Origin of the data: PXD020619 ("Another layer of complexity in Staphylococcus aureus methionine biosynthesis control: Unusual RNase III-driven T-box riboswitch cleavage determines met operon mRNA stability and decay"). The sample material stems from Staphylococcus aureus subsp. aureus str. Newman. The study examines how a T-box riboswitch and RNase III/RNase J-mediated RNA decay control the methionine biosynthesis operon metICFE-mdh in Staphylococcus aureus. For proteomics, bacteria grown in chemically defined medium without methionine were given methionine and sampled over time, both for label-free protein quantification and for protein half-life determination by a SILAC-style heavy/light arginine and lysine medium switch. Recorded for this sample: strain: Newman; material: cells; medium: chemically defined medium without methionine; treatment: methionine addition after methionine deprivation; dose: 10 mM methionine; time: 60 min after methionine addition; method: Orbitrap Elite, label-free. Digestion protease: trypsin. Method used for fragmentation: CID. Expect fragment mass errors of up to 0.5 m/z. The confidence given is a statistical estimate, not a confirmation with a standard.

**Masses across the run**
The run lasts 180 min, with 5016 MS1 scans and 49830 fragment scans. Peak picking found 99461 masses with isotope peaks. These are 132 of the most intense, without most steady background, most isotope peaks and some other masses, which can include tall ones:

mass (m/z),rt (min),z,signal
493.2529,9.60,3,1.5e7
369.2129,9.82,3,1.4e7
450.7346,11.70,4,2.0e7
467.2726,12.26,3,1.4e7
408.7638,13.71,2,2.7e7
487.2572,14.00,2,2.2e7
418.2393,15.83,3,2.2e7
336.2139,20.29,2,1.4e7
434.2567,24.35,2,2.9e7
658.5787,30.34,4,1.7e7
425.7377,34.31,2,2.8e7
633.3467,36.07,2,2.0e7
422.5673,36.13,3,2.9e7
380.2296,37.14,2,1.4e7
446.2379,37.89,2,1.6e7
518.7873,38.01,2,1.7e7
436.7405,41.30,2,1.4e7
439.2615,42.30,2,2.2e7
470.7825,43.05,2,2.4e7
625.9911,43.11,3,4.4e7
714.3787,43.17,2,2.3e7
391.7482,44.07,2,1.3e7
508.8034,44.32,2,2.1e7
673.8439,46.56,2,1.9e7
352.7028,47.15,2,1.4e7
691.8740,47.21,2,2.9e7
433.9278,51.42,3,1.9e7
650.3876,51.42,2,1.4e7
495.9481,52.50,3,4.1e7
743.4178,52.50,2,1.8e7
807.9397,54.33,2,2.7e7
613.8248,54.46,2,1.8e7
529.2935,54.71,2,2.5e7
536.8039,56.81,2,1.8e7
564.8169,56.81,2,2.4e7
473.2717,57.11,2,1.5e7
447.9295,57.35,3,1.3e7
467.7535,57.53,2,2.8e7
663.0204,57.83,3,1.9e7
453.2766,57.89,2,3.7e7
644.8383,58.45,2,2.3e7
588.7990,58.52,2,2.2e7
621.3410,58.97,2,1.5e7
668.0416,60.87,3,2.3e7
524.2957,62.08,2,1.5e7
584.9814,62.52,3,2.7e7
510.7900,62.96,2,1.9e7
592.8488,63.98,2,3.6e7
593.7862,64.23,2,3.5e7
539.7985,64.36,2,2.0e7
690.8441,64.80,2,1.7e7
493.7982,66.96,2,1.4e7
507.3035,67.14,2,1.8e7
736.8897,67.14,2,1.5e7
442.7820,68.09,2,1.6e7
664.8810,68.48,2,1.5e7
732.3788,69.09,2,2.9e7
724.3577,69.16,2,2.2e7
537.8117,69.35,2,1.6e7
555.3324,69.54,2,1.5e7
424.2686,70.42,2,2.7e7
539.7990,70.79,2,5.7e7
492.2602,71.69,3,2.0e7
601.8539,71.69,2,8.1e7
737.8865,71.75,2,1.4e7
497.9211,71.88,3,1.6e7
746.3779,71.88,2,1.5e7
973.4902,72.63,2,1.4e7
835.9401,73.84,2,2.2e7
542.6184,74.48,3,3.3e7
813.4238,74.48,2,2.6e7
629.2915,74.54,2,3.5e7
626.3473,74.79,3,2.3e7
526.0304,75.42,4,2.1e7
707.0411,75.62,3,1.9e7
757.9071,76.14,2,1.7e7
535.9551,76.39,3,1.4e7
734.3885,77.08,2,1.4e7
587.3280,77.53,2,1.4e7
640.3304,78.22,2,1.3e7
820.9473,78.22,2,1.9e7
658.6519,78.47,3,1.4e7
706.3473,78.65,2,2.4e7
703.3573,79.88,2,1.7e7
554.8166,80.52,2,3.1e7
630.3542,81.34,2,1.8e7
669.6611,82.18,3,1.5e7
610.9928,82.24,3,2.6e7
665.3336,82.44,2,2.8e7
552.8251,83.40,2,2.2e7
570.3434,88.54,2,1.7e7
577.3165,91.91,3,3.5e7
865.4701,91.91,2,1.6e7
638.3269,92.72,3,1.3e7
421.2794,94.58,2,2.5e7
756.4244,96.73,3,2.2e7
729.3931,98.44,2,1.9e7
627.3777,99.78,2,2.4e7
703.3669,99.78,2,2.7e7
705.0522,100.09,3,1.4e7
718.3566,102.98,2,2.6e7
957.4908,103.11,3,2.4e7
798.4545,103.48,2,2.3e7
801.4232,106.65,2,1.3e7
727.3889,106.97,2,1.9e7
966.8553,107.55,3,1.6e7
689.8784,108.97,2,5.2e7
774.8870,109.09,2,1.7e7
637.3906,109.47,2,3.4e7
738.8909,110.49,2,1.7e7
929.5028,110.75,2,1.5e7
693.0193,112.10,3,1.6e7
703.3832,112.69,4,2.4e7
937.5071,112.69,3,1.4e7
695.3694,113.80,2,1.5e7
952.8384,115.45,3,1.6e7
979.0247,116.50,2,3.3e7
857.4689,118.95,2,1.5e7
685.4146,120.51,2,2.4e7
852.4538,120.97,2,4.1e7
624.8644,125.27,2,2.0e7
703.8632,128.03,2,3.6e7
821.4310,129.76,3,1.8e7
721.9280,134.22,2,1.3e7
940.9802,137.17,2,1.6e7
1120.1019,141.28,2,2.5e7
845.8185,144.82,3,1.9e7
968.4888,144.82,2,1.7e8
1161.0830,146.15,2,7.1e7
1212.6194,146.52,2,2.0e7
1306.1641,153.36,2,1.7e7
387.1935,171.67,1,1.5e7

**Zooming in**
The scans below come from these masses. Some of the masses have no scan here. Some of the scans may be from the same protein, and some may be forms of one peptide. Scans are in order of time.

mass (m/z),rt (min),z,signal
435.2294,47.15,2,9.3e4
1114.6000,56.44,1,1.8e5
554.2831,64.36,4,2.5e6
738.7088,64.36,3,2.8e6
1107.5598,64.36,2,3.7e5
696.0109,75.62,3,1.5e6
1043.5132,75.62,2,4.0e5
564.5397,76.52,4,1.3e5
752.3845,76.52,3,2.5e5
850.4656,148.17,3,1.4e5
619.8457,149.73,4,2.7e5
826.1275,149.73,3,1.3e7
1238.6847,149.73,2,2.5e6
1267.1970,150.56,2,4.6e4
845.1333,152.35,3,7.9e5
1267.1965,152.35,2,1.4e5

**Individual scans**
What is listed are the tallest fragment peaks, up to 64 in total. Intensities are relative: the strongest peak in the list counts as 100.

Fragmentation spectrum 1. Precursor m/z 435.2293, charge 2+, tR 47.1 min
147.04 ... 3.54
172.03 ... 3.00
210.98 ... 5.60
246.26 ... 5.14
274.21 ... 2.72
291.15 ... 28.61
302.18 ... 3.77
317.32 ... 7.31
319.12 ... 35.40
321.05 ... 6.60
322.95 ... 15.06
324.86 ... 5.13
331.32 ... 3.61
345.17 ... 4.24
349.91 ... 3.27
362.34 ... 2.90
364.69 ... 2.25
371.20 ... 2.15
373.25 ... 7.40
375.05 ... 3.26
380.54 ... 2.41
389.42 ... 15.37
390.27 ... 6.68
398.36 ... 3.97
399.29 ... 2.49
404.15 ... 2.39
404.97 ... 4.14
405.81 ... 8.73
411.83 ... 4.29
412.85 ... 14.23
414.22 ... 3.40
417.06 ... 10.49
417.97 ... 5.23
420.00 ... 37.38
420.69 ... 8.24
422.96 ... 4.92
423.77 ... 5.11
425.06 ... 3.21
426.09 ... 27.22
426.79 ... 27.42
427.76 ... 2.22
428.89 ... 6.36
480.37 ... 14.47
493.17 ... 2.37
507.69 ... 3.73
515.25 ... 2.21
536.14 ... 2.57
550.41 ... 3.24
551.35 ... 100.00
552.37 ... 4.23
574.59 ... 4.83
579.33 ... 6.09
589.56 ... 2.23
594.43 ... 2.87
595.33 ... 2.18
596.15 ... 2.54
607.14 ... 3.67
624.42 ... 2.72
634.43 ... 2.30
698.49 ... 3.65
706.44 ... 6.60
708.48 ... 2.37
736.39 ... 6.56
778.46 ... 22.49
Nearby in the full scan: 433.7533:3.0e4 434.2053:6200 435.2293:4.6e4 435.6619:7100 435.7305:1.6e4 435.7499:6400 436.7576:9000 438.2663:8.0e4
Shortlist:
1. (cam)-NFAYAVK [more likely than not]
Source protein: Large ribosomal subunit protein uL10 (rplJ, A6QEJ1), if the peptide is right
What each peak is:
ion	m/z
y2	246.26
a2	291.15
b2-17	302.18
y3	317.32
b2	319.12
a3	362.34
b3-17	373.25
b3	390.27
precursor-18^2+	426.09
y4	480.37
y5	551.35
y5 M+1	552.37
b5	624.42
y6	698.49
b6-17	706.44

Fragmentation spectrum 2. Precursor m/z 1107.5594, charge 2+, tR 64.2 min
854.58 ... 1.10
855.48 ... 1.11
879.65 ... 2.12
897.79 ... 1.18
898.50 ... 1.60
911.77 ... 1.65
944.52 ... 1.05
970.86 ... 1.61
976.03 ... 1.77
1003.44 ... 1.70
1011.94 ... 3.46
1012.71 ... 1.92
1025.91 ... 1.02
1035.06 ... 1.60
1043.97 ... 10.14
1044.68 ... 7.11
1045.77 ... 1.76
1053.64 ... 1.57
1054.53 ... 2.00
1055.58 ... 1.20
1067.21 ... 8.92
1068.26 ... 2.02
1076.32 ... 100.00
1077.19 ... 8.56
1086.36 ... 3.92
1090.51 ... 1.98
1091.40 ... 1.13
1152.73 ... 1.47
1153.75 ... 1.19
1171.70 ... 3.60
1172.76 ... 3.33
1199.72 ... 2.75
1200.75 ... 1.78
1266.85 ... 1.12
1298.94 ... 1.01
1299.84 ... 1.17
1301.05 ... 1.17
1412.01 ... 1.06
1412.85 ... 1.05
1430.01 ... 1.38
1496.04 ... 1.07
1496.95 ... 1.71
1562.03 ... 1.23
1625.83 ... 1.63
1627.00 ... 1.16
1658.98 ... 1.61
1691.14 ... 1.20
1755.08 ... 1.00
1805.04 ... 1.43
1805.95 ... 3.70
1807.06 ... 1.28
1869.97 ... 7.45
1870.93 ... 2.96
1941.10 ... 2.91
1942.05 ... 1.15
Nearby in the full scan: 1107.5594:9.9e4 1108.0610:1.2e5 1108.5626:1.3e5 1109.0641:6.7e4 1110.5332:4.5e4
Shortlist:
1. TYEVM(ox)YIVRPNIEEDAKK [highly likely]
Source protein: Small ribosomal subunit protein bS6 (rpsF, A6QE47)
What each peak is:
ion	m/z
y9	1043.97
b9	1171.70
b9 M+1	1172.76
y10	1199.72
y10 M+1	1200.75

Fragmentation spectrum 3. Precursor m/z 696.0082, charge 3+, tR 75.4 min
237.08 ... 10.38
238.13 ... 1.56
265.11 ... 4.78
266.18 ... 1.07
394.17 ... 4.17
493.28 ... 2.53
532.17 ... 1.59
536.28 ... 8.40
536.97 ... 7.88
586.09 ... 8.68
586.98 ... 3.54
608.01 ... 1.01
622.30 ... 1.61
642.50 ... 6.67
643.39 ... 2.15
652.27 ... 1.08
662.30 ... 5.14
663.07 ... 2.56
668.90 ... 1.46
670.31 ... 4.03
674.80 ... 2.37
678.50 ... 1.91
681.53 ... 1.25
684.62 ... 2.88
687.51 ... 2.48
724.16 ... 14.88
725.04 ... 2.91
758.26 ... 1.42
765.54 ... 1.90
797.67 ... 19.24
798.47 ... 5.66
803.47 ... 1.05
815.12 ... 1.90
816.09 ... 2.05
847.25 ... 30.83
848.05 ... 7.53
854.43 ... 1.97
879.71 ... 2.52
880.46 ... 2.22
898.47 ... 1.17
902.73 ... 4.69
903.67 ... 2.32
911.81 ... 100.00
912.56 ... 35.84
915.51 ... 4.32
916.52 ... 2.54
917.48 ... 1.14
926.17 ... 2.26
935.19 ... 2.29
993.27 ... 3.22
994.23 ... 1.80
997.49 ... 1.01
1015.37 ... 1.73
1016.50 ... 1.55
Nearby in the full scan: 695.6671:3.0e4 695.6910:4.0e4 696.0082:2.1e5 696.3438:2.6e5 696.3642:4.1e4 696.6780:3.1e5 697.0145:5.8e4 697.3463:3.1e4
Shortlist:
1. TYEVM(ox)YIVRPNIEEDAK [almost certain]
Source protein: Small ribosomal subunit protein bS6 (rpsF, A6QE47)
What each peak is:
ion	m/z
a2	237.08
b2	265.11
b3	394.17
b4	493.28
y9^2+	536.28
y10^2+	586.09
y11^2+	642.50
y12^2+	724.16
y13^2+	797.67
y14^2+	847.25
y15^2+	911.81
y8	915.51
b15^2+	935.19
y16^2+	993.27

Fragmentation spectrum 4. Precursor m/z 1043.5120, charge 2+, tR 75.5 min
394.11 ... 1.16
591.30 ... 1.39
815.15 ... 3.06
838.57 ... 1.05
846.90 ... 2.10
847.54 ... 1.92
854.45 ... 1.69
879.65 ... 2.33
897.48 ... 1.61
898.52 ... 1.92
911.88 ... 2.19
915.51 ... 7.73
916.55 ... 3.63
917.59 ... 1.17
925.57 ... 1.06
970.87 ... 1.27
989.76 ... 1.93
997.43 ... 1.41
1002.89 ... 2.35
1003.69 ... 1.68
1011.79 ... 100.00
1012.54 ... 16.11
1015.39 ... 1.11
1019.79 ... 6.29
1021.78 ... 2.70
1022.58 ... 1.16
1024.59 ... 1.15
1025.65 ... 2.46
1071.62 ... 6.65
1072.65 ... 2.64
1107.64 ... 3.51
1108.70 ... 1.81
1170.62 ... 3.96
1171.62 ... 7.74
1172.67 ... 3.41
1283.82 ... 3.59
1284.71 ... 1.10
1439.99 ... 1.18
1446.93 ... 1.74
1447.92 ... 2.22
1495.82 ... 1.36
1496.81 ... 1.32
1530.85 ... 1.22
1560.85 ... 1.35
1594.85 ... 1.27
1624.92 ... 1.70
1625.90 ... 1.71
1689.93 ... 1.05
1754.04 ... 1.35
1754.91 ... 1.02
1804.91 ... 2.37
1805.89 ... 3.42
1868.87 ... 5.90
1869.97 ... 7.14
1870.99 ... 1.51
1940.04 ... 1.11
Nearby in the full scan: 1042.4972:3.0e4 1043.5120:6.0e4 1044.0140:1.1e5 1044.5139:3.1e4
Relative to scan 2, this peptide measures about 128.09 Da lighter. The peaks in common include scan 2's b9. Moved by the same mass: that scan's y9 to 915.51 (y8 here), y10 to 1071.62 (y9 here).
Shortlist:
1. TYEVM(ox)YIVRPNIEEDAK [almost certain]
Source protein: Small ribosomal subunit protein bS6 (rpsF, A6QE47)
What each peak is:
ion	m/z
y5	591.30
y14^2+	846.90
y8	915.51
y9	1071.62
y9 M+1	1072.65
y10	1170.62
b9	1171.62
b9 M+1	1172.67
y11	1283.82
y11 M+1	1284.71
b12	1495.82
b12 M+1	1496.81
y15-17	1804.91
b15	1868.87
b15 M+1	1869.97

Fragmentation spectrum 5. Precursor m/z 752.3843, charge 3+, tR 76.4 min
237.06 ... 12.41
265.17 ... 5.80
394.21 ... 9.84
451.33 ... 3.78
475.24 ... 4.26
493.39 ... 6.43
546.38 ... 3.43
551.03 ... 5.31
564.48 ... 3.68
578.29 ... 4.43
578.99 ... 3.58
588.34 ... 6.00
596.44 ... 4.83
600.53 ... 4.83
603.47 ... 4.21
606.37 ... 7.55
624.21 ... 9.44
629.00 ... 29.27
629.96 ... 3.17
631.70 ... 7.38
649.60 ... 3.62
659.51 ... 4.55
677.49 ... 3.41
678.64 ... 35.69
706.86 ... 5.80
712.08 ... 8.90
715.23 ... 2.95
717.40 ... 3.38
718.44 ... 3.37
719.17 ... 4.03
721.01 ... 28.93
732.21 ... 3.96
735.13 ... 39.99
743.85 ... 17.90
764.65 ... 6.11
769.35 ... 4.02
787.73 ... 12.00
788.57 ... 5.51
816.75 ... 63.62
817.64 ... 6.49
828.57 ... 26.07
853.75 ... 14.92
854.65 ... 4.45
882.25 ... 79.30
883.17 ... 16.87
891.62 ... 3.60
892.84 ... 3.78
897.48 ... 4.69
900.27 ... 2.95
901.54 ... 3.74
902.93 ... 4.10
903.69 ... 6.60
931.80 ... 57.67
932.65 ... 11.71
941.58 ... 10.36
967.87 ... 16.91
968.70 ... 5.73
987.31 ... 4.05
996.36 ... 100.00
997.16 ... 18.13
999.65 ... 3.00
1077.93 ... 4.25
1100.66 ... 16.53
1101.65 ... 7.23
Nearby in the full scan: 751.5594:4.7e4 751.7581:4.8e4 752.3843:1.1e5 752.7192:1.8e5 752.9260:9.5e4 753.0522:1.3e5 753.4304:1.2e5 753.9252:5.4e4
Shortlist: no confident match

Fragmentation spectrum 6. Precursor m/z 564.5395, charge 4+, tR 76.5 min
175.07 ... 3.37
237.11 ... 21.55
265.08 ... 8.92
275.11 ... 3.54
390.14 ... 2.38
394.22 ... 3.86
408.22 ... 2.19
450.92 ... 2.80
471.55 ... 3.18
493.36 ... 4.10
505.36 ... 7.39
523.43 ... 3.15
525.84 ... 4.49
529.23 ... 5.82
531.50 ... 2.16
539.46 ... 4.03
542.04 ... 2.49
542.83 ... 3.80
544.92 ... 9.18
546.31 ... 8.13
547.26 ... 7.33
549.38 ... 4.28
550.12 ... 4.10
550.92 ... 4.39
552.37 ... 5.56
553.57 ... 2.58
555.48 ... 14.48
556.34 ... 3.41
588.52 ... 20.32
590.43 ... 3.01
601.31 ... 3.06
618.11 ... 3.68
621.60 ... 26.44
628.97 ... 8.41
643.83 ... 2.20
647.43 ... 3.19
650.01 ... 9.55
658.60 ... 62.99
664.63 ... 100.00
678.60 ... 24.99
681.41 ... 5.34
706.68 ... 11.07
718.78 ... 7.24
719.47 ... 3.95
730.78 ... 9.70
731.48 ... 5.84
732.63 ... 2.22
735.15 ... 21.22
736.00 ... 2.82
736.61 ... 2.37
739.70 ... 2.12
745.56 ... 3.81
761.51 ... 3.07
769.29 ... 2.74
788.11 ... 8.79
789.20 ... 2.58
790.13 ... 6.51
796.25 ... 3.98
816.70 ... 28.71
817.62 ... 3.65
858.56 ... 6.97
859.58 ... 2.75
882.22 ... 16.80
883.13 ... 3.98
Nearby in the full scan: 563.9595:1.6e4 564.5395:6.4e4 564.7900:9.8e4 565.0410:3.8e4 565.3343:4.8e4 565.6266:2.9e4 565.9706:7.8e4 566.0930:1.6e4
Shortlist:
1. TYEVMYIVRPNIEED(cam)AKK [less likely]
2. TYEVMYIVRPNIEE(cam)DAKK [less likely]
3. TYEVMYIVRPNIE(cam)EDAKK [less likely]
4. TYEVMYIVRPNIEEDAK(cam)K [less likely]
The peaks do not settle the modification site.
Source protein: Small ribosomal subunit protein bS6 (rpsF, A6QE47), if the peptide is right
What each peak is for the first candidate:
ion	m/z
a2	237.11
b2	265.08
y2	275.11
b3	394.22
b4	493.36
y13^3+	544.92
y9^2+	550.92
y14^3+	588.52
y15^3+	621.60
y10^2+	628.97
y5	647.43
y16-18^3+	658.60
y16^3+	664.63
y11^2+	678.60
y12^2+	735.15
b6-18	769.29
y13^2+	816.70
y14^2+	882.22

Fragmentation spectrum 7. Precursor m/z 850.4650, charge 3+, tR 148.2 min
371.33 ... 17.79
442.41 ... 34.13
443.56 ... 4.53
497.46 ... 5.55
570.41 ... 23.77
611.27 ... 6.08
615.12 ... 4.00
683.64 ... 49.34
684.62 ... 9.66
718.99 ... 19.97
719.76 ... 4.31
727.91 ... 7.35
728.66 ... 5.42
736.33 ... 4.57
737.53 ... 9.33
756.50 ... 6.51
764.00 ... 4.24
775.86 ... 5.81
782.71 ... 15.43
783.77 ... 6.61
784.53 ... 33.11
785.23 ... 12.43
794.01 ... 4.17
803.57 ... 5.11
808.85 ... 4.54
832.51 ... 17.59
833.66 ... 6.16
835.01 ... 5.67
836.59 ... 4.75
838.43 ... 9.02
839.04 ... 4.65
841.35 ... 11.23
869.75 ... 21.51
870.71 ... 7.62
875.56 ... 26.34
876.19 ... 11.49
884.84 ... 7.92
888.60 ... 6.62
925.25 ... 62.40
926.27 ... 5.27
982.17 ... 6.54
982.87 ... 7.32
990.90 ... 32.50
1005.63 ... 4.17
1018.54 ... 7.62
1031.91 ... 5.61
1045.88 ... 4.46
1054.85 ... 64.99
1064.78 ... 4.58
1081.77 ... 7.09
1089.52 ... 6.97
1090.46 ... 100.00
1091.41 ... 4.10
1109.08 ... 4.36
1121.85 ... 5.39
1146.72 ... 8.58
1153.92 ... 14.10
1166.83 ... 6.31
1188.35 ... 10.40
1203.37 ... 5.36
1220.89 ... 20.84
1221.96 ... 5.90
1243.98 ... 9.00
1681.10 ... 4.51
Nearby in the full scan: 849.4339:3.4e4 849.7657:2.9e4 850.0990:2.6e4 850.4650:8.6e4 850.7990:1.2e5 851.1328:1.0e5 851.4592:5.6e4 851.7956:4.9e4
Shortlist:
1. (cam)-TVGSLPSHDGLVSM(ox)LLSVLQAPVR [about even]
Source protein: Large ribosomal subunit protein uL10 (rplJ, A6QEJ1), if the peptide is right
What each peak is:
ion	m/z
y3	371.33
y4	442.41
y4 M+1	443.56
b5-18	497.46
y5	570.41
b12^2+	611.27
y6	683.64
y6 M+1	684.62
b14-18^2+	718.99
y7	782.71
y7 M+1	783.77
b15^2+	784.53
b8	836.59
b16^2+	841.35
y8	869.75
y8 M+1	870.71
b17-18^2+	875.56
b17^2+	884.84
b18-18^2+	925.25
y9	982.87
b19^2+	990.90
y19^2+	1018.54
b20-18^2+	1045.88
b20^2+	1054.85
b21^2+	1090.46
b11	1121.85
y22^2+	1146.72
b23^2+	1188.35
b12	1220.89
b12 M+1	1221.96
b16	1681.10

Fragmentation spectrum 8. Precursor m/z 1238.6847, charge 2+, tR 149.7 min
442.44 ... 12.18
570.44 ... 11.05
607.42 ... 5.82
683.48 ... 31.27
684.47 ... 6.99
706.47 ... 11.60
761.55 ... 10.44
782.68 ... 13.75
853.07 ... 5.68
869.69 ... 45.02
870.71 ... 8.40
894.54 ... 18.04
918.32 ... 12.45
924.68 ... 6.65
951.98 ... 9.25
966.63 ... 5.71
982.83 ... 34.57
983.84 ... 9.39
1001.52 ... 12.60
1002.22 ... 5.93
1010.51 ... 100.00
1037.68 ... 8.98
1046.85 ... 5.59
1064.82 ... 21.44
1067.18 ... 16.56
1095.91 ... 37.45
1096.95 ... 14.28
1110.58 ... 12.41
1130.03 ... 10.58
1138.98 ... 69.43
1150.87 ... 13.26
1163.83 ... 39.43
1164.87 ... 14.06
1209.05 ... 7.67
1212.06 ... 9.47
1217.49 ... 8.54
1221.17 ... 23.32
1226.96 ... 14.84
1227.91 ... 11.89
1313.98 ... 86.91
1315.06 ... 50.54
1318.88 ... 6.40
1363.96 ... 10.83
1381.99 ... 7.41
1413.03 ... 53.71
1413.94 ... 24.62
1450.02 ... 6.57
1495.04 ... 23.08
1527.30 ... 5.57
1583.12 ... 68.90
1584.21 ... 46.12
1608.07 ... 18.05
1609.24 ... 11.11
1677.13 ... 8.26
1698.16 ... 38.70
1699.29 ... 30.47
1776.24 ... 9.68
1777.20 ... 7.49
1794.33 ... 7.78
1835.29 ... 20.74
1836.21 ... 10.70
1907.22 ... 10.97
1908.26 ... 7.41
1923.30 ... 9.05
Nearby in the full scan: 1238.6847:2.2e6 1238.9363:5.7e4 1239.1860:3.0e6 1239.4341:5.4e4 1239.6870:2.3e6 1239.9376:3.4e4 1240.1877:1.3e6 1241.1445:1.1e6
Shortlist:
1. TVGSLPSHDGLVSMLLSVLQAPVR [almost certain]
Source protein: Large ribosomal subunit protein uL10 (rplJ, A6QEJ1)
What each peak is:
ion	m/z
y4	442.44
y5	570.44
y6	683.48
y6 M+1	684.47
b8-18	761.55
y7	782.68
y8	869.69
y8 M+1	870.71
b9	894.54
y17^2+	918.32
y9	982.83
y9 M+1	983.84
y19^2+	1010.51
b11-18	1046.85
b11	1064.82
y10	1095.91
y10 M+1	1096.95
y21^2+	1110.58
y22-18^2+	1130.03
y22^2+	1138.98
b12	1163.83
b12 M+1	1164.87
y11-18	1209.05
y11	1226.96
y11 M+1	1227.91
y12	1313.98
y12 M+1	1315.06
b14-18	1363.96
b14	1381.99
y13	1413.03
y13 M+1	1413.94
b15	1495.04
y15	1583.12
y15 M+1	1584.21
b16	1608.07
b16 M+1	1609.24
b17-18	1677.13
y16	1698.16
y16 M+1	1699.29
b18	1794.33
y17	1835.29
y17 M+1	1836.21
b19	1907.22
b19 M+1	1908.26

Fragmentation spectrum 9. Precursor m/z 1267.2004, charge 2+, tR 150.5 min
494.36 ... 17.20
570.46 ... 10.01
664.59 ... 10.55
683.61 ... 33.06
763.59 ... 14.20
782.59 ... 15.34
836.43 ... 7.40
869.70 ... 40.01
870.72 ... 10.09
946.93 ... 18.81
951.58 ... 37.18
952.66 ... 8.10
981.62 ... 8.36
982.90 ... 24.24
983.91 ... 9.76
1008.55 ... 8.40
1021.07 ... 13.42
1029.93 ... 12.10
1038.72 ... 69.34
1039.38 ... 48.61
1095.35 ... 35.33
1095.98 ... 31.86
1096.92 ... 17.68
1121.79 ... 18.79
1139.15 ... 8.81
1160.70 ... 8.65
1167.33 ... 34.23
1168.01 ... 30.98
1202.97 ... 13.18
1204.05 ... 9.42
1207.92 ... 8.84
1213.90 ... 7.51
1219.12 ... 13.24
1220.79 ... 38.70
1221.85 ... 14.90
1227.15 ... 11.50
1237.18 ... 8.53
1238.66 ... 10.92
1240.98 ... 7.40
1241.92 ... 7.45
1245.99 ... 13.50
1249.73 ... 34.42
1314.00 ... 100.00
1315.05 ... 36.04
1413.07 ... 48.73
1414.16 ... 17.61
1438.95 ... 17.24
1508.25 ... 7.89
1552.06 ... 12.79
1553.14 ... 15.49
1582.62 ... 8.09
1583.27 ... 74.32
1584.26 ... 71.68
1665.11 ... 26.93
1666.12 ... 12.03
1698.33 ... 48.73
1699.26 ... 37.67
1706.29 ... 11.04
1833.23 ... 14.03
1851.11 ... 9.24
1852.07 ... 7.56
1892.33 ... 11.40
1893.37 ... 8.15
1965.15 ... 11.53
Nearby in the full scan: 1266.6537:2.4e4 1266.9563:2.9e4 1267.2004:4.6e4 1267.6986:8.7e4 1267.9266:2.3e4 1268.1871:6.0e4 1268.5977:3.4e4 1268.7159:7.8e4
Compared with scan 8, this peptide measures about 57.03 Da heavier. The peaks in common include scan 8's y8, y9, y10, y11, y12, y13, y15 and y16. Moved by the same mass: scan 8's b9 to 951.58, b11 to 1121.79, b12 to 1220.79, b14 to 1438.95, b15 to 1552.06.
Shortlist:
1. TVGSLPSH(cam)DGLVSMLLSVLQAPVR [highly likely]
Source protein: Large ribosomal subunit protein uL10 (rplJ, A6QEJ1)
What each peak is:
ion	m/z
y5	570.46
y6	683.61
y14^2+	763.59
y7	782.59
b8	836.43
y8	869.70
y8 M+1	870.72
y17^2+	946.93
b9	951.58
b9 M+1	952.66
y9	982.90
y9 M+1	983.91
b10	1008.55
y19-18^2+	1029.93
y19^2+	1038.72
y20^2+	1095.35
y10	1095.98
y10 M+1	1096.92
b11	1121.79
y22^2+	1167.33
b12-18	1202.97
b12-18 M+1	1204.05
y23-18^2+	1207.92
b12	1220.79
b12 M+1	1221.85
y11	1227.15
y12	1314.00
y12 M+1	1315.05
y13	1413.07
y13 M+1	1414.16
b14	1438.95
y14-18	1508.25
b15	1552.06
y15	1583.27
y15 M+1	1584.26
b16	1665.11
b16 M+1	1666.12
y16	1698.33
y16 M+1	1699.26
b18-18	1833.23
b18	1851.11
b18 M+1	1852.07
y17	1892.33
y17 M+1	1893.37

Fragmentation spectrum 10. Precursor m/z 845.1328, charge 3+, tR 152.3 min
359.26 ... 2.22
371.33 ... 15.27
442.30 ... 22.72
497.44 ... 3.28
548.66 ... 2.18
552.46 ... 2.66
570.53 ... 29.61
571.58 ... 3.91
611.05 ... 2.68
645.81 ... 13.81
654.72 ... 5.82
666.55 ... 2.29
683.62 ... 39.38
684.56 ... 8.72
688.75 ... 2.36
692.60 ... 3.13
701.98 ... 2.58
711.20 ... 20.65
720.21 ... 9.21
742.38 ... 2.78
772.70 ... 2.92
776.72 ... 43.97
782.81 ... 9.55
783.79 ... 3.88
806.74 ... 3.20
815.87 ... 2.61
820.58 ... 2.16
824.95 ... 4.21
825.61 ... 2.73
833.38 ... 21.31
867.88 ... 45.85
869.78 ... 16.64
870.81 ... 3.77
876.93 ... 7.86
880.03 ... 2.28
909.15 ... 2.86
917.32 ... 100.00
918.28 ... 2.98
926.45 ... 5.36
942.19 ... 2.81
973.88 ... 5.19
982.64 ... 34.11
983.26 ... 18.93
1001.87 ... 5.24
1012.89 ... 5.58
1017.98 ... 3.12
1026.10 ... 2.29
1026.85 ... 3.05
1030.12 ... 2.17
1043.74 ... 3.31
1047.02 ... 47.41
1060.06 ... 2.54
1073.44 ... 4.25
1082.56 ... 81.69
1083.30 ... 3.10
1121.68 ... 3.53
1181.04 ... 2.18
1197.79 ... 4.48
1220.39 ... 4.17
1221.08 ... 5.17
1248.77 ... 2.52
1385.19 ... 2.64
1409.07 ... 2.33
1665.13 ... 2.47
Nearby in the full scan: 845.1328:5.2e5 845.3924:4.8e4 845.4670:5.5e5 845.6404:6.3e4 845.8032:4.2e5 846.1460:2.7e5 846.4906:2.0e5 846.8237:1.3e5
Shortlist:
1. (cam)-TVGSLPSHDGLVSMLLSVLQAPVR [about even]
2. TVGSLPSH(cam)DGLVSMLLSVLQAPVR [less likely]
The peaks do not settle the modification site.
Source protein: Large ribosomal subunit protein uL10 (rplJ, A6QEJ1), if the peptide is right
What each peak is for the first candidate:
ion	m/z
y3	371.33
y4	442.30
b5-18	497.44
y10^2+	548.66
y5	570.53
y5 M+1	571.58
b12^2+	611.05
b13-18^2+	645.81
b13^2+	654.72
y6-17	666.55
y6	683.62
y6 M+1	684.56
b14-18^2+	711.20
b14^2+	720.21
b15^2+	776.72
y7	782.81
y7 M+1	783.79
b16^2+	833.38
b17-18^2+	867.88
y8	869.78
y8 M+1	870.81
b18-18^2+	917.32
b18^2+	926.45
y9 or b19^2+	982.64
b20^2+	1047.02
b21^2+	1082.56
b11	1121.68
b16	1665.13

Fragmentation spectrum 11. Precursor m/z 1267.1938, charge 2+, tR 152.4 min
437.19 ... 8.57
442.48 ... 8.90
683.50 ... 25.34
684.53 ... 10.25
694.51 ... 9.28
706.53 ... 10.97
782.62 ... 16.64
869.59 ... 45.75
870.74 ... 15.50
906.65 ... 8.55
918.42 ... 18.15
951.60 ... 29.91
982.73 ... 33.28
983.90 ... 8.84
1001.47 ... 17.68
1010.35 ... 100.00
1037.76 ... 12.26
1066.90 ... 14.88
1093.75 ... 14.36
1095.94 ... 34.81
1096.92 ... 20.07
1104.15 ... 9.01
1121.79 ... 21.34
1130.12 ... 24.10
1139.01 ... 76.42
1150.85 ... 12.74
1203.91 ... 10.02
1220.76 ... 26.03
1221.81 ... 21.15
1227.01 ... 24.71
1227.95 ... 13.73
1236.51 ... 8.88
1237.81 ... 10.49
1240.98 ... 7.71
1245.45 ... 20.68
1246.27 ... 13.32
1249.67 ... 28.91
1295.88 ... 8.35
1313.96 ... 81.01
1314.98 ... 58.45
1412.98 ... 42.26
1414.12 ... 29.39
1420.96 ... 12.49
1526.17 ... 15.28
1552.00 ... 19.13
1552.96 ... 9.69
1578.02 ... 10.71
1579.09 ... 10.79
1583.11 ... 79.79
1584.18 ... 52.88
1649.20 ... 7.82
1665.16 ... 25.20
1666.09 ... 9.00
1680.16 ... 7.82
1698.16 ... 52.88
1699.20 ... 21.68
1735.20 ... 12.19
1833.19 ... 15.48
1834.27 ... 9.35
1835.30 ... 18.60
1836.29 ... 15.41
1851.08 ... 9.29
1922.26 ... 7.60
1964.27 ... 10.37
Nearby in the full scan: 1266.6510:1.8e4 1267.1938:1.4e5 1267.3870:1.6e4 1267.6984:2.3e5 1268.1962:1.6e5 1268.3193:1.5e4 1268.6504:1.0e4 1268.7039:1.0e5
Same precursor as scan 9, but 2 min later. A modification may sit on another residue here, which would move the fragments between the two sites. The peaks in common include scan 9's y8, y9, y10, y11, y12, y13, y15 and y16.
Shortlist:
1. (cam)-TVGSLPSHDGLVSMLLSVLQAPVR [more likely than not]
Source protein: Large ribosomal subunit protein uL10 (rplJ, A6QEJ1), if the peptide is right
What each peak is:
ion	m/z
y4	442.48
y6	683.50
y6 M+1	684.53
y7	782.62
y8	869.59
y8 M+1	870.74
y17^2+	918.42
b9	951.60
y9	982.73
y9 M+1	983.90
y19^2+	1010.35
y20^2+	1066.90
a11	1093.75
y10	1095.94
y10 M+1	1096.92
b11	1121.79
y22^2+	1139.01
b12	1220.76
b12 M+1	1221.81
y11	1227.01
y11 M+1	1227.95
y12-18	1295.88
y12	1313.96
y12 M+1	1314.98
y13	1412.98
y13 M+1	1414.12
b14-18	1420.96
y14	1526.17
b15	1552.00
b15 M+1	1552.96
y15	1583.11
y15 M+1	1584.18
b16	1665.16
b16 M+1	1666.09
y16-18	1680.16
y16	1698.16
y16 M+1	1699.20
b18-18	1833.19
b18-18 M+1	1834.27
y17	1835.30
y17 M+1	1836.29
b18	1851.08
y18	1922.26
b19	1964.27

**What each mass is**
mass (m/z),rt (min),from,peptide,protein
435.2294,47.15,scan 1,(cam)-NFAYAVK (uncertain),"rplJ, if the peptide is right"
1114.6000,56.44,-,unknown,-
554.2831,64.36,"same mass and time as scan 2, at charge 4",TYEVM(ox)YIVRPNIEEDAKK,rpsF
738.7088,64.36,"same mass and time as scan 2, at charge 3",TYEVM(ox)YIVRPNIEEDAKK,rpsF
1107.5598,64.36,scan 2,TYEVM(ox)YIVRPNIEEDAKK,rpsF
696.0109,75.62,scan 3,TYEVM(ox)YIVRPNIEEDAK,rpsF
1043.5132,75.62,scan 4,TYEVM(ox)YIVRPNIEEDAK,rpsF
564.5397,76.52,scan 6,TYEVMYIVRPNIEED(cam)AKK (only a guess),"rpsF, if the peptide is right"
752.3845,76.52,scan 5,unknown,-
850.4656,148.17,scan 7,(cam)-TVGSLPSHDGLVSM(ox)LLSVLQAPVR (uncertain),"rplJ, if the peptide is right"
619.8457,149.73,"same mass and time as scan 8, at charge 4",TVGSLPSHDGLVSMLLSVLQAPVR,rplJ
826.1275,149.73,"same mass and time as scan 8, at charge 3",TVGSLPSHDGLVSMLLSVLQAPVR,rplJ
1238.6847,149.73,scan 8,TVGSLPSHDGLVSMLLSVLQAPVR,rplJ
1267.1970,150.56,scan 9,TVGSLPSH(cam)DGLVSMLLSVLQAPVR,rplJ
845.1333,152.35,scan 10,(cam)-TVGSLPSHDGLVSMLLSVLQAPVR (only a guess),"rplJ, if the peptide is right"
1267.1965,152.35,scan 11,(cam)-TVGSLPSHDGLVSMLLSVLQAPVR (uncertain),"rplJ, if the peptide is right"

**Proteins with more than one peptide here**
- Scans 2, 3 and 4: 2 peptides of Small ribosomal subunit protein bS6 (rpsF, A6QE47). These scans cover residues 3-20 of its 98 residues. Scan 6 may belong here too.